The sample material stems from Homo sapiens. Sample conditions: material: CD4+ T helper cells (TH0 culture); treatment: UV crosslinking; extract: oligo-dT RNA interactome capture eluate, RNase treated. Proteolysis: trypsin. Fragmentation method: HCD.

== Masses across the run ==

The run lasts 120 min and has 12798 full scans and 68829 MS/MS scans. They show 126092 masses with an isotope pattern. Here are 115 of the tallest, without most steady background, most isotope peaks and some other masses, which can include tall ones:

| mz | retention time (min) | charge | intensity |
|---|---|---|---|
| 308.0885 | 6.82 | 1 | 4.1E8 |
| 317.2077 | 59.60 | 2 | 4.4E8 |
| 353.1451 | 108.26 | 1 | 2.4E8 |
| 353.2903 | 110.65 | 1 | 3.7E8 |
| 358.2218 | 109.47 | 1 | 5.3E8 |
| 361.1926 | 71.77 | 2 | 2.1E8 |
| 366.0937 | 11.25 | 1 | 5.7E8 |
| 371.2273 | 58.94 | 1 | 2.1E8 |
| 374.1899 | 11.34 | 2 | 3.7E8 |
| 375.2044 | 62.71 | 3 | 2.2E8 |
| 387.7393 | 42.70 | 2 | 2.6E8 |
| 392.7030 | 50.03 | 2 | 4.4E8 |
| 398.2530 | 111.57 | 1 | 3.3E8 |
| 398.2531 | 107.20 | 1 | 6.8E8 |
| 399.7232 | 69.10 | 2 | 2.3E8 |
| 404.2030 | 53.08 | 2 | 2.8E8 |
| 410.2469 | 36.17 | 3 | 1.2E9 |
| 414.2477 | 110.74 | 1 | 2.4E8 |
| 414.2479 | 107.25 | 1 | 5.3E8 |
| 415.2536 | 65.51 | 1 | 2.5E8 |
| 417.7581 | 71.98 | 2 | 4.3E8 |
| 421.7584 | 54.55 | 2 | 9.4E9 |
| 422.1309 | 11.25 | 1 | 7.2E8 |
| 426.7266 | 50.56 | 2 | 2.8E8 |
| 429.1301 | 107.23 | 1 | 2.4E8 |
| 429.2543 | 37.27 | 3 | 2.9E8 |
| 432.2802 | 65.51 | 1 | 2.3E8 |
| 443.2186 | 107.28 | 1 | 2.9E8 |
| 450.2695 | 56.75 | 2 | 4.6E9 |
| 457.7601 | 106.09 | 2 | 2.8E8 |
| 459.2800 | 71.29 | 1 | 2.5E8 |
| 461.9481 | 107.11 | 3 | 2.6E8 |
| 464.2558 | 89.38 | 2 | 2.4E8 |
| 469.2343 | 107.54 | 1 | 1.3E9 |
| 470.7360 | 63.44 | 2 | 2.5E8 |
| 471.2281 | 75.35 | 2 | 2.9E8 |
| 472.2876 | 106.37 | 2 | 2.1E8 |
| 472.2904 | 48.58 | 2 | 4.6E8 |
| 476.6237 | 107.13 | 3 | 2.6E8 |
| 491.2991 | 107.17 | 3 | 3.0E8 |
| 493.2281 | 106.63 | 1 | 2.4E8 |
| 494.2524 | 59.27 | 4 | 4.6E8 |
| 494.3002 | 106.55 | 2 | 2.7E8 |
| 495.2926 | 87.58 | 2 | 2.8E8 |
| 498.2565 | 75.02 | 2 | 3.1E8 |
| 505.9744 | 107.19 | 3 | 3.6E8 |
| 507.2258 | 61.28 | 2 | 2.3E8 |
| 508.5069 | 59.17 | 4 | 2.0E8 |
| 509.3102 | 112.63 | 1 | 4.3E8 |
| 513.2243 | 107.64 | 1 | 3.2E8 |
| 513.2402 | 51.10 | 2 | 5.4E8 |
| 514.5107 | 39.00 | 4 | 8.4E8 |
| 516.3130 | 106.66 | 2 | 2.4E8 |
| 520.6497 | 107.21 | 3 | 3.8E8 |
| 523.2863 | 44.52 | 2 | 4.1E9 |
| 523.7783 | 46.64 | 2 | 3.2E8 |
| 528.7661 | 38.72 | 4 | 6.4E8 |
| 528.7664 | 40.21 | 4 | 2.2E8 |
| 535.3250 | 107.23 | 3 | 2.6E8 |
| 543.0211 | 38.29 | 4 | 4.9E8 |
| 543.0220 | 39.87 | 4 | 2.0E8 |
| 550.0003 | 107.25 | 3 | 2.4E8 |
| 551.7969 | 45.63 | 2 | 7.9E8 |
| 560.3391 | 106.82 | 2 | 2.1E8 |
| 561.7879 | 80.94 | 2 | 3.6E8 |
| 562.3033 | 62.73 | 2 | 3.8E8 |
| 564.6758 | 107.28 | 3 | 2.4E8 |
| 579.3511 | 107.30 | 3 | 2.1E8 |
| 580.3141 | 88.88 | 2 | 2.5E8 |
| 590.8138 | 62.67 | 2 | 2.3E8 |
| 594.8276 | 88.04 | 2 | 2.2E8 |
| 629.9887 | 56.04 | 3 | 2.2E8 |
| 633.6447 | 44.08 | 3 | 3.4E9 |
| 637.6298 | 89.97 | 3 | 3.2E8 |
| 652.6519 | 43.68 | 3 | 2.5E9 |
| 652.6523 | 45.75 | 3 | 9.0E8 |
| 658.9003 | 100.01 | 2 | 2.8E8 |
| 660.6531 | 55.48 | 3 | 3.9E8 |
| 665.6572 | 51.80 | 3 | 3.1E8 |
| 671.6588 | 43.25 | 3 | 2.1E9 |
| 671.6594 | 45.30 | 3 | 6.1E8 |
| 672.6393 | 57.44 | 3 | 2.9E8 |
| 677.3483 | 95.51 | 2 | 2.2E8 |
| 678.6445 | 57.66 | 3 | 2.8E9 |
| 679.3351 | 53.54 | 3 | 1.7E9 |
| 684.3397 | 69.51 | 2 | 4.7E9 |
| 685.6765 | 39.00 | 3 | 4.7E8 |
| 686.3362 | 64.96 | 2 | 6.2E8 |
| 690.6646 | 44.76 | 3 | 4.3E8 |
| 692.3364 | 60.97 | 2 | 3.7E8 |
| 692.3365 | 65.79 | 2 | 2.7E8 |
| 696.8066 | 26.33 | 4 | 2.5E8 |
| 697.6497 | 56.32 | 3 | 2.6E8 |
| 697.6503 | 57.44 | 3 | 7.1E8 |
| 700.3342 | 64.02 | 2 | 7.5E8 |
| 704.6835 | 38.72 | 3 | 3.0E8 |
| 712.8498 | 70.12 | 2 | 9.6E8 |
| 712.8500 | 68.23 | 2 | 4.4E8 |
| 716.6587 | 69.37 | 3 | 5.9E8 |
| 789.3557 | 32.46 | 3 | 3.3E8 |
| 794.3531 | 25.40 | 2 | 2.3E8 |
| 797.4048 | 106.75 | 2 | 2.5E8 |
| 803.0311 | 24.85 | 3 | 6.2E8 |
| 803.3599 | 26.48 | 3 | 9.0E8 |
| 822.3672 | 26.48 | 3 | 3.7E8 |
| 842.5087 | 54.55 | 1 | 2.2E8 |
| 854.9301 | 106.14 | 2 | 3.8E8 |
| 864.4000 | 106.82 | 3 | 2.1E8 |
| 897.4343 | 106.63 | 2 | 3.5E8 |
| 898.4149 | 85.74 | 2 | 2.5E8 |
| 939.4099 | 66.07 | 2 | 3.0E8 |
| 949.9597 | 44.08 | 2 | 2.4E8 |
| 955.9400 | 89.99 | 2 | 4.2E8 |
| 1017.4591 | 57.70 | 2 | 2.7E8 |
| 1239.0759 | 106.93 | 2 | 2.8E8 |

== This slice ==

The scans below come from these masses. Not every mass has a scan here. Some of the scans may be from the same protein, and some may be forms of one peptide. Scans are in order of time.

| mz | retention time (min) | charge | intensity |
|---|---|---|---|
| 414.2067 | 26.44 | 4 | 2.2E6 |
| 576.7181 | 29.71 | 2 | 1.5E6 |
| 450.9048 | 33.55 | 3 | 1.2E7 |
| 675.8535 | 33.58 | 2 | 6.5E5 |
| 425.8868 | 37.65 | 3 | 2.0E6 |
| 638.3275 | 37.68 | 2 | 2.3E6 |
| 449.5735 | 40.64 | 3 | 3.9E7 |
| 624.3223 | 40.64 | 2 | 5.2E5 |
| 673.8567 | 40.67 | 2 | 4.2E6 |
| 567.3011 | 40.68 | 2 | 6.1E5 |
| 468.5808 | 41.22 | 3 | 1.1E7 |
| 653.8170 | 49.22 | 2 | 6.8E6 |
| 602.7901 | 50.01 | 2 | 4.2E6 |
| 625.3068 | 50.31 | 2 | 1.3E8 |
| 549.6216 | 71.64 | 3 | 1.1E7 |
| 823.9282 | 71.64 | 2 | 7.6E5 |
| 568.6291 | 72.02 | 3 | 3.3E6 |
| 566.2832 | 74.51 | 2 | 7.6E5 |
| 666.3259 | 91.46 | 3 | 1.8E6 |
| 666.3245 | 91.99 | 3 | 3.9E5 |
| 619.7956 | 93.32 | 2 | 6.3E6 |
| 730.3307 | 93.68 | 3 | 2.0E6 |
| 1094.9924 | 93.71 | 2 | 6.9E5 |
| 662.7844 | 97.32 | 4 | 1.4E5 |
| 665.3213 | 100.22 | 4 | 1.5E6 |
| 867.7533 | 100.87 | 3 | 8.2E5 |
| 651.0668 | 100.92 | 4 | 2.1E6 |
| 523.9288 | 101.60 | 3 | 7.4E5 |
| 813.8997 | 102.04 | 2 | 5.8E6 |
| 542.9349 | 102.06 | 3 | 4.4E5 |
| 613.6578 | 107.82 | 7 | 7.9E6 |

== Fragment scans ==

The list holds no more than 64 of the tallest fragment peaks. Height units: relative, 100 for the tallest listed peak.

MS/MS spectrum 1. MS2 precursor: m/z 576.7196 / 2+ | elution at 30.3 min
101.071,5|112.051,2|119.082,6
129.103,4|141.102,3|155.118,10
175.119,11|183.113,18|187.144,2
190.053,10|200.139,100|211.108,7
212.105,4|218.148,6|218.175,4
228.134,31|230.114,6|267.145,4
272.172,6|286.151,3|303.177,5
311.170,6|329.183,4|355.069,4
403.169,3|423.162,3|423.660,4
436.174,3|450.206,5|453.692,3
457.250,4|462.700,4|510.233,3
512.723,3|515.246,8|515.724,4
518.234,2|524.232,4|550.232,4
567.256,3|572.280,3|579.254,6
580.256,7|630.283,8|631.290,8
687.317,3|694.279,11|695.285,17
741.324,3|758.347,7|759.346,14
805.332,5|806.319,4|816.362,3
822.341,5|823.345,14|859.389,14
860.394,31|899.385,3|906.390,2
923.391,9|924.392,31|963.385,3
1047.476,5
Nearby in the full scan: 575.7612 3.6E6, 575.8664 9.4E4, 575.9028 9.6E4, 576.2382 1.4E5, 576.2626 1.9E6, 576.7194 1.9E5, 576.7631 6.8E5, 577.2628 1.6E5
Candidate sequences:
* (+42.01)-M(+15.99)M(+15.99)EDDGQPR - 0.90
Peak identities: y(1) at 175.12, y(2) at 272.17, y(4) at 457.25, y(5) at 572.28, y(8) at 963.39, b(1) at 190.05, y(8)-64 at 899.39, imm. Q at 101.07
Likely also present: NLTQDEM(+15.99)QR (2+), giving b(2) at 228.13, y(2) at 303.18, b(3) at 329.18, y(4) at 579.25, y(5) at 694.28, y(6) at 822.34, y(7) at 923.39

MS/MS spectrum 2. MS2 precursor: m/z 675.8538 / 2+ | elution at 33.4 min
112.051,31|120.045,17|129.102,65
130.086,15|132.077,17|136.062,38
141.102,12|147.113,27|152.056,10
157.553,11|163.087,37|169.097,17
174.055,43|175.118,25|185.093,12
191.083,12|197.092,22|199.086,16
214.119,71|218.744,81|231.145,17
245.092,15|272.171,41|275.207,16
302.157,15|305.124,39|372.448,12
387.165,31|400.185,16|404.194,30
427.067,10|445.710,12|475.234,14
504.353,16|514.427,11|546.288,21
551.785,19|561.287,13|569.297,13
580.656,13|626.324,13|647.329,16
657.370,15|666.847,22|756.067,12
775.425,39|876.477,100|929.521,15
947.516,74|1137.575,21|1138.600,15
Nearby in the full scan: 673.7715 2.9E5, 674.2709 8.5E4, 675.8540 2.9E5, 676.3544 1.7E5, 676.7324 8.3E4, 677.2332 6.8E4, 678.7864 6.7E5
Candidate sequences:
* VNW(+3.99)ATTPSSQKK - 0.90
Peak identities: y(1) at 147.11, y(2) at 275.21, y(7) at 775.43, y(8) at 876.48, y(9) at 947.52, y(10) at 1137.58, y(10)(2+) at 569.30, y(11)(2+) at 626.32, b(2) at 214.12, b(3) at 404.19, b(4) at 475.23, y(1)-18 at 129.10, y(1)-17 at 130.09, y(6)-17 at 657.37, y(9)-18 at 929.52, b(2)-17 at 197.09, b(3)-17 at 387.17, prec-18(2+) at 666.85, PS internal at 185.09, NW(+3.99) internal at 305.12, PSSQ internal at 400.19

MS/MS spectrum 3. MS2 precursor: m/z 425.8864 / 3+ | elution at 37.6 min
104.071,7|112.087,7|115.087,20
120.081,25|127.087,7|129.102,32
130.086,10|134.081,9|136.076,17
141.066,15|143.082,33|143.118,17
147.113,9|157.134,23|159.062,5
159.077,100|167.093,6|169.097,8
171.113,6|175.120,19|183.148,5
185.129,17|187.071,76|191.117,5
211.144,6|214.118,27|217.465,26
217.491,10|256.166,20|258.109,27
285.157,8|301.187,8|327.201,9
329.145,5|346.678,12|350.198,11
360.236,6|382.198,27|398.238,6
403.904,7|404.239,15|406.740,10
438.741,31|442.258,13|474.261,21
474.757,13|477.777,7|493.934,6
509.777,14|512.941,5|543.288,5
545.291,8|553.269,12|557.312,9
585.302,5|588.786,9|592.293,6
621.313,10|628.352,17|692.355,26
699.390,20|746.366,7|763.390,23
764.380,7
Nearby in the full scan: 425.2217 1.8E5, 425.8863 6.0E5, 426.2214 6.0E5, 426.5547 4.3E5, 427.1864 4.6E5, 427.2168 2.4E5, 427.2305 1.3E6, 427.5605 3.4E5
Candidate sequences:
* DAAAALAAM(+15.99)NGRK - 0.99
Peak identities: y(1) at 147.11, y(3) at 360.24, y(5) at 621.31, y(6) at 692.36, y(6)(2+) at 346.68, y(7) at 763.39, y(7)(2+) at 382.20, y(8)(2+) at 438.74, y(9)(2+) at 474.26, y(10)(2+) at 509.78, y(11)(2+) at 545.29, b(2) at 187.07, b(3) at 258.11, b(4) at 329.15, y(1)-18 at 129.10, y(1)-17 at 130.09, y(5)-64 at 557.31, y(6)-64 at 628.35, y(7)-64 at 699.39, y(7)-17 at 746.37, y(7)-64(2+) at 350.20, y(8)-64(2+) at 406.74, y(9)-64(2+) at 442.26, y(10)-64(2+) at 477.78, a(2) at 159.08, AA-28 internal at 115.09, AA internal at 143.08, AL-28 internal at 157.13, AL internal at 185.13, AAA internal at 214.12, AAL internal at 256.17, AAAA internal at 285.16, AAAL internal at 327.20, imm. R-17 at 112.09

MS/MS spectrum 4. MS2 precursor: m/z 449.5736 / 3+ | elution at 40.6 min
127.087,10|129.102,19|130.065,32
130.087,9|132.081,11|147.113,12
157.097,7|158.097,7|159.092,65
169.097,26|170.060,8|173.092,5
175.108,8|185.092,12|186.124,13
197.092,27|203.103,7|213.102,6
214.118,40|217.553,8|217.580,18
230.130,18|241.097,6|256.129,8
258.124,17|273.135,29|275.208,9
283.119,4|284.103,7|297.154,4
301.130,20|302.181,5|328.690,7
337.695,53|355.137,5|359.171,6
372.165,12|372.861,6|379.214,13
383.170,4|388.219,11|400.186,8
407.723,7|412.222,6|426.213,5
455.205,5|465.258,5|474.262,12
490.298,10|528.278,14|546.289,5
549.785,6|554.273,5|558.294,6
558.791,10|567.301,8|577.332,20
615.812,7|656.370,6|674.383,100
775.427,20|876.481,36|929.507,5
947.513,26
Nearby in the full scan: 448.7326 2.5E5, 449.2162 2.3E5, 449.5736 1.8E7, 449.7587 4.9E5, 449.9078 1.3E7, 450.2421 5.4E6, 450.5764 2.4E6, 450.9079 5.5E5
Against scan 2, this peptide measures about 3.99 Da lighter. Shared peaks include that scan's b(2), y(1), y(2), y(7), y(8) and y(9). Shifted by that mass, divided by the ion's charge: that scan's y(10)(2+) to 567.30.
Candidate sequences:
* VNWATTPSSQKK - 0.99
Peak identities: y(1) at 147.11, y(2) at 275.21, y(4) at 490.30, y(5) at 577.33, y(6) at 674.38, y(6)(2+) at 337.70, y(7) at 775.43, y(7)(2+) at 388.22, y(8) at 876.48, y(9) at 947.51, y(9)(2+) at 474.26, y(10)(2+) at 567.30, b(2) at 214.12, y(1)-18 at 129.10, y(1)-17 at 130.09, y(6)-18 at 656.37, y(6)-18(2+) at 328.69, y(7)-18(2+) at 379.21, y(9)-18 at 929.51, y(9)-18(2+) at 465.26, y(10)-18(2+) at 558.29, y(10)-17(2+) at 558.79, y(11)-17(2+) at 615.81, b(2)-17 at 197.09, b(3)-17 at 383.17, b(5)-18 at 554.27, a(2) at 186.12, PS-28 internal at 157.10, AT internal at 173.09, TT-28 internal at 175.11, PS internal at 185.09, TT internal at 203.10, WA-28 internal at 230.13, WA internal at 258.12, NW-28 internal at 273.14, NW internal at 301.13, WAT internal at 359.17, NWA internal at 372.17, PSSQ internal at 400.19, PSSQK internal at 528.28, imm. W at 159.09

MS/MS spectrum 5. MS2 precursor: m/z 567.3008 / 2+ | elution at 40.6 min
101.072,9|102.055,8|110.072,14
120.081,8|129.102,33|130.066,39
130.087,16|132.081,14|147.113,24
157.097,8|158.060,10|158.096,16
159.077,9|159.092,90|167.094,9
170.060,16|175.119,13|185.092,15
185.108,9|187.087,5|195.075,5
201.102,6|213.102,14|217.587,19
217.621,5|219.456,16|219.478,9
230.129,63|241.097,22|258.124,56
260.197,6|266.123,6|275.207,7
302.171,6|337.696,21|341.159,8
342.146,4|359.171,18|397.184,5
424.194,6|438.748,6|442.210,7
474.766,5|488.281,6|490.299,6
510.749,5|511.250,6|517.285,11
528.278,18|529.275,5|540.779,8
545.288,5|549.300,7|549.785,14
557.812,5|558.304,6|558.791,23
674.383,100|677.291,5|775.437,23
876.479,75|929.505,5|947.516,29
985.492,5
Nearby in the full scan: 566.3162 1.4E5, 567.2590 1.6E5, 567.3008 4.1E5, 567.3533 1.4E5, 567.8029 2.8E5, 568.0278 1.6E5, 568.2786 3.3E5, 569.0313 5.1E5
Relative to scan 4, the neutral mass is about 213.11 Da lighter. The peaks in common include that scan's y(1), y(2), y(4), y(6), y(6)(2+), y(7), y(8) and y(9).
Candidate sequences:
* WATTPSSQKK - 0.99
Peak identities: y(1) at 147.11, y(2) at 275.21, y(4) at 490.30, y(6) at 674.38, y(6)(2+) at 337.70, y(7) at 775.44, y(8) at 876.48, y(8)(2+) at 438.75, y(9) at 947.52, b(2) at 258.12, b(3) at 359.17, y(1)-18 at 129.10, y(1)-17 at 130.09, y(9)-18 at 929.51, b(3)-18 at 341.16, b(4)-18 at 442.21, a(2) at 230.13, prec-17(2+) at 558.79, PS-28 internal at 157.10, PS internal at 185.09, PSSQK internal at 528.28, imm. Q at 101.07, imm. W at 159.09

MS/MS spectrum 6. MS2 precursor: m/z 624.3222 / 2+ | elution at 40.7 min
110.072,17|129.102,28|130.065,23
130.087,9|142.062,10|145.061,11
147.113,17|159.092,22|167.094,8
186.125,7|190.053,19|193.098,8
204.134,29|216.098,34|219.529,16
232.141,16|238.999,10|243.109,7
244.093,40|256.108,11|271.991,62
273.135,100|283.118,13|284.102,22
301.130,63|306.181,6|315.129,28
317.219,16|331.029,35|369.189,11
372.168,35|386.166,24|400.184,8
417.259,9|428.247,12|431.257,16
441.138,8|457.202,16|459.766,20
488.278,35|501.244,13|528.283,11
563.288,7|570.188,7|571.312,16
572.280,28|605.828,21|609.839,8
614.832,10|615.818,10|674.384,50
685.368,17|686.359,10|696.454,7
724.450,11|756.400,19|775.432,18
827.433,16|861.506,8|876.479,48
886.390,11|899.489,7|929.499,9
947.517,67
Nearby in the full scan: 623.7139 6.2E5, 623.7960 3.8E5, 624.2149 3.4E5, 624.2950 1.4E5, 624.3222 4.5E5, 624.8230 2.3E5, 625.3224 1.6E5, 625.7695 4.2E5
Against scan 4, this peptide measures about 99.07 Da lighter. The two peak together, so the shorter may have broken off the longer in the ion source. Shared peaks include scan 4's y(1), y(6), y(7), y(8) and y(9).
Candidate sequences:
* NWATTPSSQKK - 0.99
Peak identities: y(1) at 147.11, y(6) at 674.38, y(7) at 775.43, y(8) at 876.48, y(9) at 947.52, b(2) at 301.13, b(3) at 372.17, y(1)-18 at 129.10, y(1)-17 at 130.09, y(9)-18 at 929.50, b(2)-18 at 283.12, b(2)-17 at 284.10, a(2) at 273.14, PSSQ internal at 400.18, imm. W at 159.09

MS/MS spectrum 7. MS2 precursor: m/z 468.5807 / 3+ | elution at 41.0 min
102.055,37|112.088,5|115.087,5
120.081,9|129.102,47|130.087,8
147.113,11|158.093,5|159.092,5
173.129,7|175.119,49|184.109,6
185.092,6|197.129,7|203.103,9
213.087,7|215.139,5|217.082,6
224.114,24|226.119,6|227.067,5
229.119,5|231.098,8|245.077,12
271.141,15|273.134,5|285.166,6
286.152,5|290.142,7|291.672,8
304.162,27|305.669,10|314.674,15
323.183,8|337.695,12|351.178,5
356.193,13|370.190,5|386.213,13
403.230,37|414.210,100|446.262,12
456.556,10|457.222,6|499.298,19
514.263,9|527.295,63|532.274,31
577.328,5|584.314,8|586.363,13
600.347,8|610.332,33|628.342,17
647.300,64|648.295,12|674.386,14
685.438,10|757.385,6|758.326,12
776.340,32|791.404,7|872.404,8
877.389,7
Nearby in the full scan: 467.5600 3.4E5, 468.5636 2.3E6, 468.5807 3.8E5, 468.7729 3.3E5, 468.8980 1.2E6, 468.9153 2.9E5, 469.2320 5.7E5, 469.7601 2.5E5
Candidate sequences:
* (+57.02)-VNWATTPSSQKK - 0.40
* none of these - 0.60
Peak identities: y(1) at 147.11, y(5) at 577.33, y(6) at 674.39, y(6)(2+) at 337.70, b(2) at 271.14, b(3) at 457.22, y(1)-17 at 130.09, a(1) at 129.10, imm. W at 159.09

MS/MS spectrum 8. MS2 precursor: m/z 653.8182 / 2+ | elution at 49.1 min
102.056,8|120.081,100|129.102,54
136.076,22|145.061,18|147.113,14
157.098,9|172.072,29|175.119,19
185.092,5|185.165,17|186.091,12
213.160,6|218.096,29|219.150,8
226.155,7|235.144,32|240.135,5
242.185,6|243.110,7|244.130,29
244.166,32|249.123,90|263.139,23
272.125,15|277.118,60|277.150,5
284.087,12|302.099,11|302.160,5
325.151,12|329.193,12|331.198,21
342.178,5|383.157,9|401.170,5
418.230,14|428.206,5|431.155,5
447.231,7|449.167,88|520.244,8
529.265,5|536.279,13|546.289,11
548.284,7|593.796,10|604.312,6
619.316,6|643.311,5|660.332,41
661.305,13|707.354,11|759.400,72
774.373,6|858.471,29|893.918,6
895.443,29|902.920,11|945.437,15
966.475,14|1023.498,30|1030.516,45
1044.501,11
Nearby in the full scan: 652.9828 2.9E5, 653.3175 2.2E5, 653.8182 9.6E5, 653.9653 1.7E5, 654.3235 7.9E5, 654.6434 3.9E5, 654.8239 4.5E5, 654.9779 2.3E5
Candidate sequences:
* FED(+57.02)VVNQSSPK - 0.90
Peak identities: y(1) at 147.11, y(2) at 244.17, y(3) at 331.20, y(4) at 418.23, y(5) at 546.29, y(6) at 660.33, y(7) at 759.40, y(8) at 858.47, y(9) at 1030.52, b(2) at 277.12, b(3) at 449.17, y(1)-18 at 129.10, y(2)-18 at 226.16, y(5)-17 at 529.27, y(6)-17 at 643.31, b(3)-18 at 431.16, a(2) at 249.12, SP-28 internal at 157.10, SP internal at 185.09, NQ internal at 243.11, D(+57.02)V-28 internal at 244.13, D(+57.02)V internal at 272.13, ED(+57.02)-18 internal at 284.09, ED(+57.02) internal at 302.10, VNQ internal at 342.18, ED(+57.02)V-18 internal at 383.16, ED(+57.02)V internal at 401.17, imm. E at 102.06, imm. F at 120.08

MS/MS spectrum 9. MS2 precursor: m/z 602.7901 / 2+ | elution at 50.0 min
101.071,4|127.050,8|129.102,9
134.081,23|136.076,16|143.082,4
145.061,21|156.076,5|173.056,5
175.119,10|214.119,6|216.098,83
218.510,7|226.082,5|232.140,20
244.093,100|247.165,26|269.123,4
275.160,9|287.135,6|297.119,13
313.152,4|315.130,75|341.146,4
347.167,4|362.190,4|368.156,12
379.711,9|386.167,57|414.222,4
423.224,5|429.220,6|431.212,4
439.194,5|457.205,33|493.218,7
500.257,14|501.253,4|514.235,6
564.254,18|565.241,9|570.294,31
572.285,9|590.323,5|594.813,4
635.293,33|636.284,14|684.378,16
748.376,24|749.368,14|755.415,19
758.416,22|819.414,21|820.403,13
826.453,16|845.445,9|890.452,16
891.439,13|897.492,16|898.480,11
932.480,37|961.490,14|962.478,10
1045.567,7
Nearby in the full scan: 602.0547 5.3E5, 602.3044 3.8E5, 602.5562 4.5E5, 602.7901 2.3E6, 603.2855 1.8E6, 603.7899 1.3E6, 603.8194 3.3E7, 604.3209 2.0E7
Candidate sequences:
* D(+57.02)AAAALAAM(+15.99)NGR - 0.60
* (+57.02)-DAAAALAAM(+15.99)NGR - 0.25
Peak identities (top candidate): y(1) at 175.12, y(2) at 232.14, y(4) at 493.22, y(5) at 564.25, y(6) at 635.29, y(7) at 748.38, y(8) at 819.41, y(9) at 890.45, y(10) at 961.49, b(2) at 244.09, b(3) at 315.13, b(4) at 386.17, b(5) at 457.21, b(6) at 570.29, y(4)-64 at 429.22, y(5)-64 at 500.26, y(7)-64 at 684.38, y(8)-64 at 755.42, y(9)-64 at 826.45, y(10)-64 at 897.49, b(2)-18 at 226.08, b(3)-18 at 297.12, b(4)-18 at 368.16, b(5)-18 at 439.19, a(1) at 145.06, a(2) at 216.10, a(3) at 287.14, AA internal at 143.08, AAA internal at 214.12

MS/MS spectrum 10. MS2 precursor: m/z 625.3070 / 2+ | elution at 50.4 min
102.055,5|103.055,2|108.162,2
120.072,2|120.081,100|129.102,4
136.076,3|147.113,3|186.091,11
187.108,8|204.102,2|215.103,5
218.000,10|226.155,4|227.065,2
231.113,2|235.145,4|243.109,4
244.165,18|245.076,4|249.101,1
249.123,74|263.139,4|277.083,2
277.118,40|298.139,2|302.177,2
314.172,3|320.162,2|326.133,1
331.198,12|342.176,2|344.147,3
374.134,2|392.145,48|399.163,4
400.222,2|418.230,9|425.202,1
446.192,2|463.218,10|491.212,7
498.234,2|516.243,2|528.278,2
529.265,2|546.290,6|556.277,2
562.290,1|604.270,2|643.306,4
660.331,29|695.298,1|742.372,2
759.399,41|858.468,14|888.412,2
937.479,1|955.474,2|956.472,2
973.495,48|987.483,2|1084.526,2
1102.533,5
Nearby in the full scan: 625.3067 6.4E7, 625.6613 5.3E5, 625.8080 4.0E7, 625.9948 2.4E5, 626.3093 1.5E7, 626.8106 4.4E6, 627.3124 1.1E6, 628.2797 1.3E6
Relative to scan 8, this peptide measures about 57.02 Da lighter. Recurring here: scan 8's y(1), y(2), y(3), y(4), y(5), y(6), y(7) and y(8). Moved by the same mass: that scan's b(3) to 392.15, y(9) to 973.50.
Candidate sequences:
* FEDVVNQSSPK - 0.99
Peak identities: y(1) at 147.11, y(2) at 244.17, y(3) at 331.20, y(4) at 418.23, y(5) at 546.29, y(6) at 660.33, y(7) at 759.40, y(8) at 858.47, y(9) at 973.50, y(10) at 1102.53, b(2) at 277.12, b(3) at 392.15, b(4) at 491.21, y(1)-18 at 129.10, y(2)-18 at 226.16, y(3)-17 at 314.17, y(4)-18 at 400.22, y(5)-18 at 528.28, y(5)-17 at 529.27, y(6)-17 at 643.31, y(7)-17 at 742.37, y(9)-17 at 956.47, y(10)-18 at 1084.53, b(3)-18 at 374.13, a(2) at 249.12, a(4) at 463.22, DV-28 internal at 187.11, DV internal at 215.10, ED-18 internal at 227.07, NQ internal at 243.11, ED internal at 245.08, EDV-18 internal at 326.13, VNQ internal at 342.18, EDV internal at 344.15, imm. E at 102.06, imm. F at 120.08

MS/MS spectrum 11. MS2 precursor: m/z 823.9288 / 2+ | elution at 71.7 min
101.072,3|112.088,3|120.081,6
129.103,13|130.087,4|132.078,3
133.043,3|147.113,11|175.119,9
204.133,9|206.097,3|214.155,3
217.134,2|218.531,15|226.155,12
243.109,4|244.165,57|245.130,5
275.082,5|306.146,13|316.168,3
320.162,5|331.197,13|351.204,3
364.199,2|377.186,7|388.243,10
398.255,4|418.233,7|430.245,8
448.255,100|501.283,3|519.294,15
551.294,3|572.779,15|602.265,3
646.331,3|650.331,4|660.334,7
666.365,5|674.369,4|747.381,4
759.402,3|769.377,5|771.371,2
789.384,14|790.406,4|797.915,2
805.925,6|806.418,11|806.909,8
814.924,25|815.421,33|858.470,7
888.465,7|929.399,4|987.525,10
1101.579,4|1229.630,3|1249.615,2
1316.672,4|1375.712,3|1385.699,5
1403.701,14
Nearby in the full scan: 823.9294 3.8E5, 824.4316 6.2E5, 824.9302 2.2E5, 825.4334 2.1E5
Against scan 8, this peptide measures about 340.22 Da heavier. Recurring here: that scan's y(1), y(2), y(3), y(4), y(6), y(7) and y(8). Shifted by that mass: that scan's b(3) to 789.38 (b(6) here).
Candidate sequences:
* QLRFEDVVNQSSPK - 0.99
Peak identities: y(1) at 147.11, y(2) at 244.17, y(3) at 331.20, y(4) at 418.23, y(6) at 660.33, y(7) at 759.40, y(8) at 858.47, y(11) at 1249.62, b(3) at 398.26, b(5) at 674.37, b(6) at 789.38, b(7) at 888.47, b(8) at 987.53, b(9) at 1101.58, b(9)(2+) at 551.29, b(10) at 1229.63, b(11) at 1316.67, b(12) at 1403.70, y(1)-18 at 129.10, y(1)-17 at 130.09, y(2)-18 at 226.16, b(6)-18 at 771.37, b(11)-17(2+) at 650.33, b(12)-18 at 1385.70, a(1) at 101.07, a(2) at 214.16, a(12) at 1375.71, prec-18(2+) at 814.92, prec-17(2+) at 815.42, NQ internal at 243.11, imm. R-17 at 112.09, imm. F at 120.08

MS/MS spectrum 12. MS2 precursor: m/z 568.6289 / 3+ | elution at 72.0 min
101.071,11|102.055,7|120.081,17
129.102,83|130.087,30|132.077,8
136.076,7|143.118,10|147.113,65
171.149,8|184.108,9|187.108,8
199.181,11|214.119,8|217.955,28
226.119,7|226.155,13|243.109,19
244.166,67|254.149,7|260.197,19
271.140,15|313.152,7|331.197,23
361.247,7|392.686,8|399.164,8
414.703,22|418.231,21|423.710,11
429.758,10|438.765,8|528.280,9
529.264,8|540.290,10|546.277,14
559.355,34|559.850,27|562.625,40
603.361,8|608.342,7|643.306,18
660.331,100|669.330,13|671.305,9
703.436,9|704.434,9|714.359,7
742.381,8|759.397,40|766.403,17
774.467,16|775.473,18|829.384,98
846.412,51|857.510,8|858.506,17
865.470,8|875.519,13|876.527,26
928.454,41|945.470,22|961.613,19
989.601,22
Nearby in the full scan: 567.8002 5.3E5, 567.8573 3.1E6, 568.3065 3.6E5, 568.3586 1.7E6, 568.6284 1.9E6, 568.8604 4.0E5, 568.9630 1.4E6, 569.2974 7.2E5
Candidate sequences:
* QLRFE(+57.02)DVVNQSSPK - 0.50
* (+57.02)-QLRFEDVVNQSSPK - 0.10
* QLRFED(+57.02)VVNQSSPK - 0.05
* none of these - 0.35
Peak identities (top candidate): y(1) at 147.11, y(2) at 244.17, y(3) at 331.20, y(4) at 418.23, y(6) at 660.33, y(7) at 759.40, b(6) at 846.41, b(6)(2+) at 423.71, y(1)-18 at 129.10, y(1)-17 at 130.09, y(2)-18 at 226.16, y(5)-18 at 528.28, y(5)-17 at 529.26, y(6)-17 at 643.31, b(5)-17 at 714.36, b(6)-17 at 829.38, b(6)-18(2+) at 414.70, b(7)-17 at 928.45, a(1) at 101.07, prec-18(3+) at 562.63, VN internal at 214.12, NQ internal at 243.11, imm. F at 120.08

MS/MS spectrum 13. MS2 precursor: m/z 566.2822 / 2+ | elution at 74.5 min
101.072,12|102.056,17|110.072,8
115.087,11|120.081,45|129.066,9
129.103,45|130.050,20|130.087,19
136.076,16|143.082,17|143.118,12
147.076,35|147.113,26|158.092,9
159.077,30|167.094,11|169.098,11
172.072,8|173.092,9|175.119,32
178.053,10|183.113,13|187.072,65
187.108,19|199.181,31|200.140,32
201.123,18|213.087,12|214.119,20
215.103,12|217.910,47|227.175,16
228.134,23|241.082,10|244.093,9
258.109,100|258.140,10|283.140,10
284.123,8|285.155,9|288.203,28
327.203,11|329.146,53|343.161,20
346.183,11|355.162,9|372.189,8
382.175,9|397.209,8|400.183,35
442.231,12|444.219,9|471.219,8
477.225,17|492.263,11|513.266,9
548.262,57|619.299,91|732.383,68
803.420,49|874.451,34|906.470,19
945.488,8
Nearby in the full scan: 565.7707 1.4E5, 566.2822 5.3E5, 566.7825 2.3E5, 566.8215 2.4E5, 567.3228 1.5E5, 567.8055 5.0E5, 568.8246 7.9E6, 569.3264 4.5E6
Relative to scan 3, the neutral mass is about 144.09 Da lighter. Shared peaks include scan 3's b(2), b(3) and b(4). Shifted by that mass: that scan's y(5) to 477.23 (y(4) here), y(6) to 548.26 (y(5) here), y(7) to 619.30 (y(6) here).
Candidate sequences:
* DAAAALAAMNGR - 0.99
Peak identities: y(1) at 175.12, y(3) at 346.18, y(4) at 477.23, y(5) at 548.26, y(6) at 619.30, y(7) at 732.38, y(8) at 803.42, y(9) at 874.45, y(10) at 945.49, b(2) at 187.07, b(3) at 258.11, b(4) at 329.15, b(5) at 400.18, b(6) at 513.27, y(1)-17 at 158.09, b(5)-18 at 382.18, a(2) at 159.08, a(5) at 372.19, AA-28 internal at 115.09, AA internal at 143.08, NG internal at 172.07, AAA internal at 214.12, AAAA internal at 285.16, AAAL internal at 327.20

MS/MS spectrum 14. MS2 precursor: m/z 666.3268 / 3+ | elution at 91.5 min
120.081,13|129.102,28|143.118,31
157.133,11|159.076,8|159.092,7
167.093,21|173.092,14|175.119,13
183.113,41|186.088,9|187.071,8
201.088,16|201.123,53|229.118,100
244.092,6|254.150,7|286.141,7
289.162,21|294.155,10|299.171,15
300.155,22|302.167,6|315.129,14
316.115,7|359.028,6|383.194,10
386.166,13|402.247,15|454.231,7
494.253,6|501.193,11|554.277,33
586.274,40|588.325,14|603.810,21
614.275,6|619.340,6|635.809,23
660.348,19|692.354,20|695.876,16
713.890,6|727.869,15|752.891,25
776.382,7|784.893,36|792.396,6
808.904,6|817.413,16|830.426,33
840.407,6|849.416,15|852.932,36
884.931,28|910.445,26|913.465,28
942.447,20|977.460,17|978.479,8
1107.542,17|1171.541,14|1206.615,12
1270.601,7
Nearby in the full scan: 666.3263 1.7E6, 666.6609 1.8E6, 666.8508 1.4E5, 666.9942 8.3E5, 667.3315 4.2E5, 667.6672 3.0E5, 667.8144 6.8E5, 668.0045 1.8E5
Candidate sequences:
* LDAENAIVH(+57.02)M(+15.99)GGQWLGGR - 0.90
Peak identities: y(1) at 175.12, y(3) at 289.16, y(4) at 402.25, y(5) at 588.33, y(8) at 830.43, y(9) at 977.46, y(10) at 1171.54, y(10)(2+) at 586.27, y(11) at 1270.60, y(11)(2+) at 635.81, y(12)(2+) at 692.35, y(13)(2+) at 727.87, y(14)(2+) at 784.89, y(15)(2+) at 849.42, y(16)(2+) at 884.93, y(17)(2+) at 942.45, b(2) at 229.12, b(3) at 300.16, b(6) at 614.28, y(9)-64 at 913.47, y(10)-64 at 1107.54, y(10)-64(2+) at 554.28, y(11)-64 at 1206.62, y(11)-64(2+) at 603.81, y(12)-64(2+) at 660.35, y(14)-64(2+) at 752.89, y(14)-17(2+) at 776.38, y(15)-64(2+) at 817.41, y(15)-18(2+) at 840.41, y(16)-64(2+) at 852.93, y(17)-64(2+) at 910.45, a(2) at 201.12, DA-28 internal at 159.08, AE-28 internal at 173.09, NA internal at 186.09, DA internal at 187.07, AE internal at 201.09, EN internal at 244.09, VH(+57.02) internal at 294.16, NAI internal at 299.17, AEN internal at 315.13, DAE internal at 316.12, AENA internal at 386.17, imm. W at 159.09

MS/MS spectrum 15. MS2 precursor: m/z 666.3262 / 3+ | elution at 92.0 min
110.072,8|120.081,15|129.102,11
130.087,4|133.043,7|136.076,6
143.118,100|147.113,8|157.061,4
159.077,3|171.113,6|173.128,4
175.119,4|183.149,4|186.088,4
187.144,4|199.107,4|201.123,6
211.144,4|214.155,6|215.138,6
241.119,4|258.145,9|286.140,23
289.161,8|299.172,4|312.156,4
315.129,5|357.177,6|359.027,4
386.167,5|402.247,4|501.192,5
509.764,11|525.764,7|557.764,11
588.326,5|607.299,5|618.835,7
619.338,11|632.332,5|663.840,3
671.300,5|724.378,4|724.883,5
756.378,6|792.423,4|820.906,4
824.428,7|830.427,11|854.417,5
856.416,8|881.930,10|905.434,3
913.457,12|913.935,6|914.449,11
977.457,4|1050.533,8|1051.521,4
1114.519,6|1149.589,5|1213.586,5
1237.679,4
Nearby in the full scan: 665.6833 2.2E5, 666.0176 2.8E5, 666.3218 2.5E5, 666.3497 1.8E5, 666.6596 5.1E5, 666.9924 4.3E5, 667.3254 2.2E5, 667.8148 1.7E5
Same precursor as scan 14. A modification may sit on another residue here, which would move the fragments between the two sites. The peaks in common include scan 14's y(1), y(3), y(4), y(5), y(8) and y(9).
Candidate sequences:
* (+57.02)-LDAENAIVHM(+15.99)GGQWLGGR - 0.80
* none of these - 0.20
Peak identities: y(1) at 175.12, y(3) at 289.16, y(4) at 402.25, y(5) at 588.33, y(8) at 830.43, y(9) at 977.46, y(10) at 1114.52, y(10)(2+) at 557.76, y(11) at 1213.59, y(11)(2+) at 607.30, y(12)(2+) at 663.84, y(14)(2+) at 756.38, y(15)(2+) at 820.91, y(16)(2+) at 856.42, y(17)(2+) at 913.94, b(1) at 171.11, b(2) at 286.14, b(3) at 357.18, b(6) at 671.30, y(10)-64(2+) at 525.76, y(11)-64 at 1149.59, y(14)-64(2+) at 724.38, y(17)-64(2+) at 881.93, a(1) at 143.12, a(2) at 258.15, NA internal at 186.09, NAI internal at 299.17, AEN internal at 315.13, AENA internal at 386.17, imm. H at 110.07, y(14)-64(2+)+i at 724.88

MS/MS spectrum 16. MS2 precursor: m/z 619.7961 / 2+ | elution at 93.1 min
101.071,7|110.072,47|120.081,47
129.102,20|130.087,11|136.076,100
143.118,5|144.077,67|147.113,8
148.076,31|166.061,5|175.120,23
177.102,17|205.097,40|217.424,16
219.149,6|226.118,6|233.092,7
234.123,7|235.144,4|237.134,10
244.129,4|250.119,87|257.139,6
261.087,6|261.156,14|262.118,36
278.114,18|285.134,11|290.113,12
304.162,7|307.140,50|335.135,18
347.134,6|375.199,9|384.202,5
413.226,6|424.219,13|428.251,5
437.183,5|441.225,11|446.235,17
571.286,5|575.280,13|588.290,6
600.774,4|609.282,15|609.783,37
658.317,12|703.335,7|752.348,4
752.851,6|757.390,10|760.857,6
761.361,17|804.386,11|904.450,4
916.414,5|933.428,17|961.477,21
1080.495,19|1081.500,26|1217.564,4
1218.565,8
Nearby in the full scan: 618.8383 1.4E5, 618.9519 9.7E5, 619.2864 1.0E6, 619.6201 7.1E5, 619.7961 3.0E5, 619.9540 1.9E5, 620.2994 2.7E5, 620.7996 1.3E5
Candidate sequences:
* (+57.02)-GYGFVSFYNK - 0.65
* none of these - 0.35
Peak identities: y(1) at 147.11, y(2) at 261.16, y(3) at 424.22, y(4) at 571.29, y(5) at 658.32, y(6) at 757.39, y(7) at 904.45, y(8) at 961.48, b(2) at 278.11, b(3) at 335.14, y(1)-18 at 129.10, y(1)-17 at 130.09, y(2)-17 at 244.13, a(2) at 250.12, a(3) at 307.14, imm. F at 120.08, imm. Y at 136.08

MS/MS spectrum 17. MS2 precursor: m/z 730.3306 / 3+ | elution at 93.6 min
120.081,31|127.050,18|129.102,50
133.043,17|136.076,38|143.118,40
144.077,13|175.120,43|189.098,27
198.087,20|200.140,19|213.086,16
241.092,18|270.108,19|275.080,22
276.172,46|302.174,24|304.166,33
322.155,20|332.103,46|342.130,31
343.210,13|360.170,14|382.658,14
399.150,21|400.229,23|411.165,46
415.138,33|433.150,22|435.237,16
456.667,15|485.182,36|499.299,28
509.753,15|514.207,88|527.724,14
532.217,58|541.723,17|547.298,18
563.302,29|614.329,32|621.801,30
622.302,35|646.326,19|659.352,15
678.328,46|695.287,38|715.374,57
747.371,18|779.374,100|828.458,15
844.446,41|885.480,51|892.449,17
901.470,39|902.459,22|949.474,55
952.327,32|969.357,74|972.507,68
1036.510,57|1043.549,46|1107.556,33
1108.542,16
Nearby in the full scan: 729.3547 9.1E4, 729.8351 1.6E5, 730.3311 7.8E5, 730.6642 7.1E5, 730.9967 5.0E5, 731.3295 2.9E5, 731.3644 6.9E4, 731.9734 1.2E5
Candidate sequences:
* (+57.02)-NC(+57.02)TVYC(+57.02)GGIASGLTDQLM(+15.99)R - 0.70
* none of these - 0.30
Peak identities: y(1) at 175.12, y(2) at 322.16, y(3) at 435.24, y(4) at 563.30, y(5) at 678.33, y(6) at 779.37, y(7) at 892.45, y(8) at 949.47, y(9) at 1036.51, y(10) at 1107.56, b(2) at 332.10, b(3) at 433.15, b(4) at 532.22, b(5) at 695.29, b(8) at 969.36, y(4)-64 at 499.30, y(5)-64 at 614.33, y(6)-64 at 715.37, y(7)-64 at 828.46, y(8)-64 at 885.48, y(9)-64 at 972.51, y(9)-18(2+) at 509.75, y(10)-64 at 1043.55, b(3)-18 at 415.14, b(4)-18 at 514.21, b(8)-17 at 952.33, a(1) at 144.08, C(+57.02)GG internal at 275.08, imm. C(cam) at 133.04, imm. Y at 136.08

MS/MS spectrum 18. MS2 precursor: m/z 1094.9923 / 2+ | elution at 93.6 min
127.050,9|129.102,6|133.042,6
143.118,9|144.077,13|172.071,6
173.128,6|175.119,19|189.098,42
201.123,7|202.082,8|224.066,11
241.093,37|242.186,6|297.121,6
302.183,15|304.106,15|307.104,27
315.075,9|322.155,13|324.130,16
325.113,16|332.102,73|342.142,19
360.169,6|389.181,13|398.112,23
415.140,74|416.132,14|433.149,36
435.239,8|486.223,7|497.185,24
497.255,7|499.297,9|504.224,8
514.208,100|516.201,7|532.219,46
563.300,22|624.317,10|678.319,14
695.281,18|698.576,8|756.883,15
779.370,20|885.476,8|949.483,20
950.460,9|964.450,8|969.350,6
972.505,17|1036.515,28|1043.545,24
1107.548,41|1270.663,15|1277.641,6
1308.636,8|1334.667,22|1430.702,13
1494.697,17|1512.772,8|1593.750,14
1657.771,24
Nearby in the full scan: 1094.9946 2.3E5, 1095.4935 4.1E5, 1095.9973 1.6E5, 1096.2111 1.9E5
Candidate sequences:
* (+57.02)-NC(+57.02)TVYC(+57.02)GGIASGLTDQLM(+15.99)R - 0.90
Peak identities: y(1) at 175.12, y(2) at 322.16, y(3) at 435.24, y(4) at 563.30, y(5) at 678.32, y(6) at 779.37, y(8) at 949.48, y(9) at 1036.52, y(10) at 1107.55, y(12) at 1277.64, y(13) at 1334.67, y(14) at 1494.70, y(15) at 1657.77, b(1) at 172.07, b(2) at 332.10, b(3) at 433.15, b(4) at 532.22, b(5) at 695.28, b(8) at 969.35, y(4)-64 at 499.30, y(8)-64 at 885.48, y(9)-64 at 972.51, y(10)-64 at 1043.55, y(14)-64 at 1430.70, b(2)-17 at 315.08, b(3)-18 at 415.14, b(3)-17 at 416.13, b(4)-18 at 514.21, a(1) at 144.08, a(2) at 304.11, a(4) at 504.22, TV-28 internal at 173.13, TV internal at 201.12, imm. C(cam) at 133.04

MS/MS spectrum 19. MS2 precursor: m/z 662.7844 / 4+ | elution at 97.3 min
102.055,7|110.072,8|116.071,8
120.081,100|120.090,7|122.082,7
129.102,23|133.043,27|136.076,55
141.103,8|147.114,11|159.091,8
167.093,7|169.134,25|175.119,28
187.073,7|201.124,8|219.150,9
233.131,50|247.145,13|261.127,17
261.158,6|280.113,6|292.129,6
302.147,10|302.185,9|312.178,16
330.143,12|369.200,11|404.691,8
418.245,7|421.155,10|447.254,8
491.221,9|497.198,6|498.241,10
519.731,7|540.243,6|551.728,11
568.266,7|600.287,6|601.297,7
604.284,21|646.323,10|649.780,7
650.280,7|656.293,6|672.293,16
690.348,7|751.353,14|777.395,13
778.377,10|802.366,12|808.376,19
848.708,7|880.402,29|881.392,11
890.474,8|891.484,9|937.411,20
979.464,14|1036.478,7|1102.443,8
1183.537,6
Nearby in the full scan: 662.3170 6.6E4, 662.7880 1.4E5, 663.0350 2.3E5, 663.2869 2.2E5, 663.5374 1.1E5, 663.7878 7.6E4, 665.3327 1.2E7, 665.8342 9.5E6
Candidate sequences:
* M(+15.99)ITEHTSNDPYC(+57.02)FVEFYEH(+57.02)R - 0.20
* M(+15.99)ITEHTSNDPYC(+57.02)FVEFYE(+57.02)HR - 0.20
* M(+15.99)ITEHTSNDPYC(+57.02)FVE(+57.02)FYEHR - 0.10
* M(+15.99)ITEH(+57.02)TSNDPYC(+57.02)FVEFYEHR - 0.10
* none of these - 0.40
Peak identities (top candidate): y(1) at 175.12, y(2) at 369.20, y(3) at 498.24, y(5) at 808.38, y(5)(2+) at 404.69, y(6) at 937.41, y(7) at 1036.48, y(8) at 1183.54, y(9)(2+) at 672.29, y(11)(2+) at 802.37, b(2) at 261.13, b(4) at 491.22, a(2) at 233.13, FV-28 internal at 219.15, FV internal at 247.15, PYC(+57.02) internal at 421.16, imm. E at 102.06, imm. H at 110.07, imm. F at 120.08, imm. C(cam) at 133.04, imm. Y at 136.08

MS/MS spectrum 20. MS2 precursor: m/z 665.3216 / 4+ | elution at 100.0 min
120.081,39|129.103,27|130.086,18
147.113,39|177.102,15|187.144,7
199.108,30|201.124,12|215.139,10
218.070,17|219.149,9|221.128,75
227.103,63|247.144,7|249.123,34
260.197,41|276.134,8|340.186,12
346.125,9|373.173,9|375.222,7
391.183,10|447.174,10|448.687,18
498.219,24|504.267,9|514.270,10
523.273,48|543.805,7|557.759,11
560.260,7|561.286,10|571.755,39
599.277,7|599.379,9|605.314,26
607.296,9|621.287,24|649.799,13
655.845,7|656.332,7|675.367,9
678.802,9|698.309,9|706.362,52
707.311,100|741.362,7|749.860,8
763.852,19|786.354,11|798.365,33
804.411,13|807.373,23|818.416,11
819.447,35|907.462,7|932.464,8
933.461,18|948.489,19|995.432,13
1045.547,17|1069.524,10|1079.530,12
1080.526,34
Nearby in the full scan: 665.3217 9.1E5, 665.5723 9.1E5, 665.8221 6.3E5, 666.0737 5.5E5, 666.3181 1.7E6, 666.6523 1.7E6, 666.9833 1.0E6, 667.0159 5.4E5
Candidate sequences:
* DTSNHFH(+57.02)VFVGDLSPEITTEDIK - 0.30
* DTSNH(+57.02)FHVFVGDLSPEITTEDIK - 0.30
* D(+57.02)TSNHFHVFVGDLSPEITTEDIK - 0.10
* none of these - 0.30
Peak identities (top candidate): y(1) at 147.11, y(2) at 260.20, y(3) at 375.22, y(4) at 504.27, y(5) at 605.31, y(6) at 706.36, y(7) at 819.45, y(8) at 948.49, y(9) at 1045.55, y(9)(2+) at 523.27, b(7)(2+) at 448.69, b(8) at 995.43, b(8)(2+) at 498.22, b(9)(2+) at 571.76, b(10)(2+) at 621.29, b(11)(2+) at 649.80, b(12)(2+) at 707.31, b(13)(2+) at 763.85, b(14)(2+) at 807.37, y(1)-18 at 129.10, y(1)-17 at 130.09, y(9)-18(2+) at 514.27, b(12)-18(2+) at 698.31, b(14)-18(2+) at 798.37, IT-28 internal at 187.14, PE-28 internal at 199.11, LS internal at 201.12, IT internal at 215.14, VF-28 internal at 219.15, PE internal at 227.10, VF internal at 247.14, PEI internal at 340.19, TED internal at 346.13, GDLS internal at 373.17, TTED internal at 447.17, imm. F at 120.08

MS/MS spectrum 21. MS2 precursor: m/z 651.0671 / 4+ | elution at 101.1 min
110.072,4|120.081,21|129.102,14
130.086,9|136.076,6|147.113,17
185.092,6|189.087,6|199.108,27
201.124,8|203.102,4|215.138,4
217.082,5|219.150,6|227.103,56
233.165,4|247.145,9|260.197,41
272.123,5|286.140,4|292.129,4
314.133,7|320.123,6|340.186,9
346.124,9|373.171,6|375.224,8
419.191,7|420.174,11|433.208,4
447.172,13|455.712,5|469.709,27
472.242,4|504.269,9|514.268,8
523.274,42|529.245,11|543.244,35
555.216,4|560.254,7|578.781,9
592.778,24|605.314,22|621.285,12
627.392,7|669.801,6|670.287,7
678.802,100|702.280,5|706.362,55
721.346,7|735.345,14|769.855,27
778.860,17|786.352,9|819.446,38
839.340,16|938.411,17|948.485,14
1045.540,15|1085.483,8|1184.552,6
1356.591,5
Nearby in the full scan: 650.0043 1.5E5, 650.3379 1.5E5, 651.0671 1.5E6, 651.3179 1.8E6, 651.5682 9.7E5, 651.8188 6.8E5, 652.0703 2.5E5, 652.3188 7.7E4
Candidate sequences:
* DTSNHFHVFVGDLSPEITTEDIK - 0.99
Peak identities: y(1) at 147.11, y(2) at 260.20, y(3) at 375.22, y(4) at 504.27, y(5) at 605.31, y(6) at 706.36, y(7) at 819.45, y(8) at 948.49, y(9) at 1045.54, y(9)(2+) at 523.27, b(2) at 217.08, b(5) at 555.22, b(6) at 702.28, b(7) at 839.34, b(7)(2+) at 420.17, b(8) at 938.41, b(8)(2+) at 469.71, b(9) at 1085.48, b(9)(2+) at 543.24, b(10) at 1184.55, b(10)(2+) at 592.78, b(11)(2+) at 621.29, b(12) at 1356.59, b(12)(2+) at 678.80, b(13)(2+) at 735.35, b(14)(2+) at 778.86, y(1)-18 at 129.10, y(1)-17 at 130.09, y(9)-18(2+) at 514.27, b(12)-18(2+) at 669.80, b(12)-17(2+) at 670.29, b(14)-18(2+) at 769.86, a(2) at 189.09, SP internal at 185.09, PE-28 internal at 199.11, LS internal at 201.12, TT internal at 203.10, IT internal at 215.14, VF-28 internal at 219.15, PE internal at 227.10, VF internal at 247.15, VGD internal at 272.12, GDL internal at 286.14, SPE internal at 314.13, PEI internal at 340.19, TED internal at 346.12, GDLS internal at 373.17, FVGD internal at 419.19, TTED internal at 447.17, imm. H at 110.07, imm. F at 120.08

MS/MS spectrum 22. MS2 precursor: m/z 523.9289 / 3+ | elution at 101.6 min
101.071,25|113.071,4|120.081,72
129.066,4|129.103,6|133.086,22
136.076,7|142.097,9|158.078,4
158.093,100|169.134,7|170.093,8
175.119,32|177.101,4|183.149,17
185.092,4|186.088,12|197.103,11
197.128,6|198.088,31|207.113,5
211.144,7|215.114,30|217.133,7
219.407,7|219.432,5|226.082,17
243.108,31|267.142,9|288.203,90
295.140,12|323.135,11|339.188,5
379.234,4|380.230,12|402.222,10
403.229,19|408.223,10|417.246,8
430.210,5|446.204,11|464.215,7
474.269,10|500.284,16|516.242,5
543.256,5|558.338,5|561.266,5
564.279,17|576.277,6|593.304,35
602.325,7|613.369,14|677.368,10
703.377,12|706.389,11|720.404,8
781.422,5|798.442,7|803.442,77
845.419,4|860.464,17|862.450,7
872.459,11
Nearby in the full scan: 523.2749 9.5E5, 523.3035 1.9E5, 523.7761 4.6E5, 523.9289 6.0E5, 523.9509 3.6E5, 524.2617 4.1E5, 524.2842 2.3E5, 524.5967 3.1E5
Candidate sequences:
* QTFSPFGQIM(+15.99)EIR - 0.99
Peak identities: y(1) at 175.12, y(2) at 288.20, y(3) at 417.25, y(4) at 564.28, y(5) at 677.37, y(5)(2+) at 339.19, y(7) at 862.45, b(4) at 464.22, b(5) at 561.27, y(1)-17 at 158.09, y(4)-64 at 500.28, y(5)-64 at 613.37, y(7)-64 at 798.44, y(7)-17 at 845.42, b(4)-18 at 446.20, b(5)-18 at 543.26, a(1) at 101.07, PFGQ internal at 430.21, imm. F at 120.08

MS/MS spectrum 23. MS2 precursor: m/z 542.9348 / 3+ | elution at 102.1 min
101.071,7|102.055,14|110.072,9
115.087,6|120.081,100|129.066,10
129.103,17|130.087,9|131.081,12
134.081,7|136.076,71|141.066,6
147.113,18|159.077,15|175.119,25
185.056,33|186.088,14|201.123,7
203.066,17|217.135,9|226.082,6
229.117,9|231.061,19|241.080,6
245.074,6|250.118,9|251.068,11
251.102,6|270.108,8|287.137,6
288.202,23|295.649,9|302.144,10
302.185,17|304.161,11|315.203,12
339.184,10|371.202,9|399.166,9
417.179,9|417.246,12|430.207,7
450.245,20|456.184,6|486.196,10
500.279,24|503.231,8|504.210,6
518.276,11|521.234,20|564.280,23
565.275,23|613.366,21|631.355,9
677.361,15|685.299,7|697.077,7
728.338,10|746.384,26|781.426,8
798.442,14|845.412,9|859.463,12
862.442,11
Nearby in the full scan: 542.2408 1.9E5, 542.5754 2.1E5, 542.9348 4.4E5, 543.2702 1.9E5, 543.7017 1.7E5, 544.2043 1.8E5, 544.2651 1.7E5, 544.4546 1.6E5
Against scan 22, the neutral mass is about 57.02 Da heavier. The peaks in common include scan 22's y(1), y(2), y(3), y(4), y(5), y(5)(2+) and y(7). Moved by the same mass: scan 22's b(4) to 521.23.
Candidate sequences:
* (+57.02)-QTFSPFGQIM(+15.99)EIR - 0.85
* none of these - 0.15
Peak identities: y(1) at 175.12, y(2) at 288.20, y(3) at 417.25, y(4) at 564.28, y(5) at 677.36, y(5)(2+) at 339.18, y(7) at 862.44, b(1) at 186.09, b(2) at 287.14, b(4) at 521.23, y(4)-64 at 500.28, y(5)-64 at 613.37, y(7)-64 at 798.44, y(7)-17 at 845.41, b(2)-17 at 270.11, b(3)-17 at 417.18, b(4)-18 at 503.23, b(4)-17 at 504.21, PFGQ internal at 430.21, imm. Q at 101.07, imm. E at 102.06, imm. F at 120.08

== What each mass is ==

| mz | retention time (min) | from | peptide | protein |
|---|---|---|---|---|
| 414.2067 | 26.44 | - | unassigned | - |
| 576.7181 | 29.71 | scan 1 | (+42.01)-M(+15.99)M(+15.99)EDDGQPR | TIAL1 |
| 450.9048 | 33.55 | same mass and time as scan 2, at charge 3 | VNW(+3.99)ATTPSSQKK | TIAL1 (or a close relative) |
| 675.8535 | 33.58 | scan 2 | VNW(+3.99)ATTPSSQKK | TIAL1 (or a close relative) |
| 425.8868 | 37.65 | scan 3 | DAAAALAAM(+15.99)NGRK | TIAL1 |
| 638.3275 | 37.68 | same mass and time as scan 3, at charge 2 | DAAAALAAM(+15.99)NGRK | TIAL1 |
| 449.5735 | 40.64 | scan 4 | VNWATTPSSQKK | TIAL1 (or a close relative) |
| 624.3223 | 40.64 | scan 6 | NWATTPSSQKK | TIAL1 (or a close relative) |
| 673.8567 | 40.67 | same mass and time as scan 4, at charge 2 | VNWATTPSSQKK | TIAL1 (or a close relative) |
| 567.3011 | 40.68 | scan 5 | WATTPSSQKK | TIAL1 (or a close relative) |
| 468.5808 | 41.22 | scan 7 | (+57.02)-VNWATTPSSQKK (only a guess) | TIAL1 (or a close relative), if the peptide is right |
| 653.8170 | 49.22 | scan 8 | FED(+57.02)VVNQSSPK | TIAL1 |
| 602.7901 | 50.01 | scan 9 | D(+57.02)AAAALAAM(+15.99)NGR (site uncertain) | TIAL1 |
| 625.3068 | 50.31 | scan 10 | FEDVVNQSSPK | TIAL1 |
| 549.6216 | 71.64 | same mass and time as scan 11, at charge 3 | QLRFEDVVNQSSPK | TIAL1 |
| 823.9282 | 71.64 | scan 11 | QLRFEDVVNQSSPK | TIAL1 |
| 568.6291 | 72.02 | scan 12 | QLRFE(+57.02)DVVNQSSPK (only a guess) | TIAL1, if the peptide is right |
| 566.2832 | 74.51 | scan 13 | DAAAALAAMNGR | TIAL1 |
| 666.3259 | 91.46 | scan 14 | LDAENAIVH(+57.02)M(+15.99)GGQWLGGR | TIAL1 |
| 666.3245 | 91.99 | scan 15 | (+57.02)-LDAENAIVHM(+15.99)GGQWLGGR (uncertain) | TIAL1, if the peptide is right |
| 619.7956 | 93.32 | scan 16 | (+57.02)-GYGFVSFYNK (uncertain) | TIAL1, if the peptide is right |
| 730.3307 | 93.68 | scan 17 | (+57.02)-NC(+57.02)TVYC(+57.02)GGIASGLTDQLM(+15.99)R (uncertain) | TIAL1, if the peptide is right |
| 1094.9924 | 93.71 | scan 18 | (+57.02)-NC(+57.02)TVYC(+57.02)GGIASGLTDQLM(+15.99)R | TIAL1 |
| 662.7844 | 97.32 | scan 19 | M(+15.99)ITEHTSNDPYC(+57.02)FVEFYEH(+57.02)R (only a guess) | TIAL1, if the peptide is right |
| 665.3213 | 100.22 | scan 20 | DTSNHFH(+57.02)VFVGDLSPEITTEDIK (only a guess) | TIAL1, if the peptide is right |
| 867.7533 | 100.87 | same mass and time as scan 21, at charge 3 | DTSNHFHVFVGDLSPEITTEDIK | TIAL1 |
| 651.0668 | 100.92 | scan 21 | DTSNHFHVFVGDLSPEITTEDIK | TIAL1 |
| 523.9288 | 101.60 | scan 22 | QTFSPFGQIM(+15.99)EIR | TIAL1 (or a close relative) |
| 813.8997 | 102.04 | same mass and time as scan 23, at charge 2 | (+57.02)-QTFSPFGQIM(+15.99)EIR | TIAL1 (or a close relative) |
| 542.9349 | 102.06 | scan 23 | (+57.02)-QTFSPFGQIM(+15.99)EIR | TIAL1 (or a close relative) |
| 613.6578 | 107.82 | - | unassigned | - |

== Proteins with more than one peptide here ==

- Scans 1, 2, 3, 4, 5, 6, 8, 9, 10, 11, 13, 14, 18, 21, 22 and 23: 12 peptides of Nucleolysin TIAR (TIAL1, Q01085). These scans cover residues 1-9, 60-72, 80-114, 149-166 and 190-235 of its 375 residues. 4 of the peptides could also come from a close relative. Scans 7, 12, 15, 16, 17, 19 and 20 may belong here too.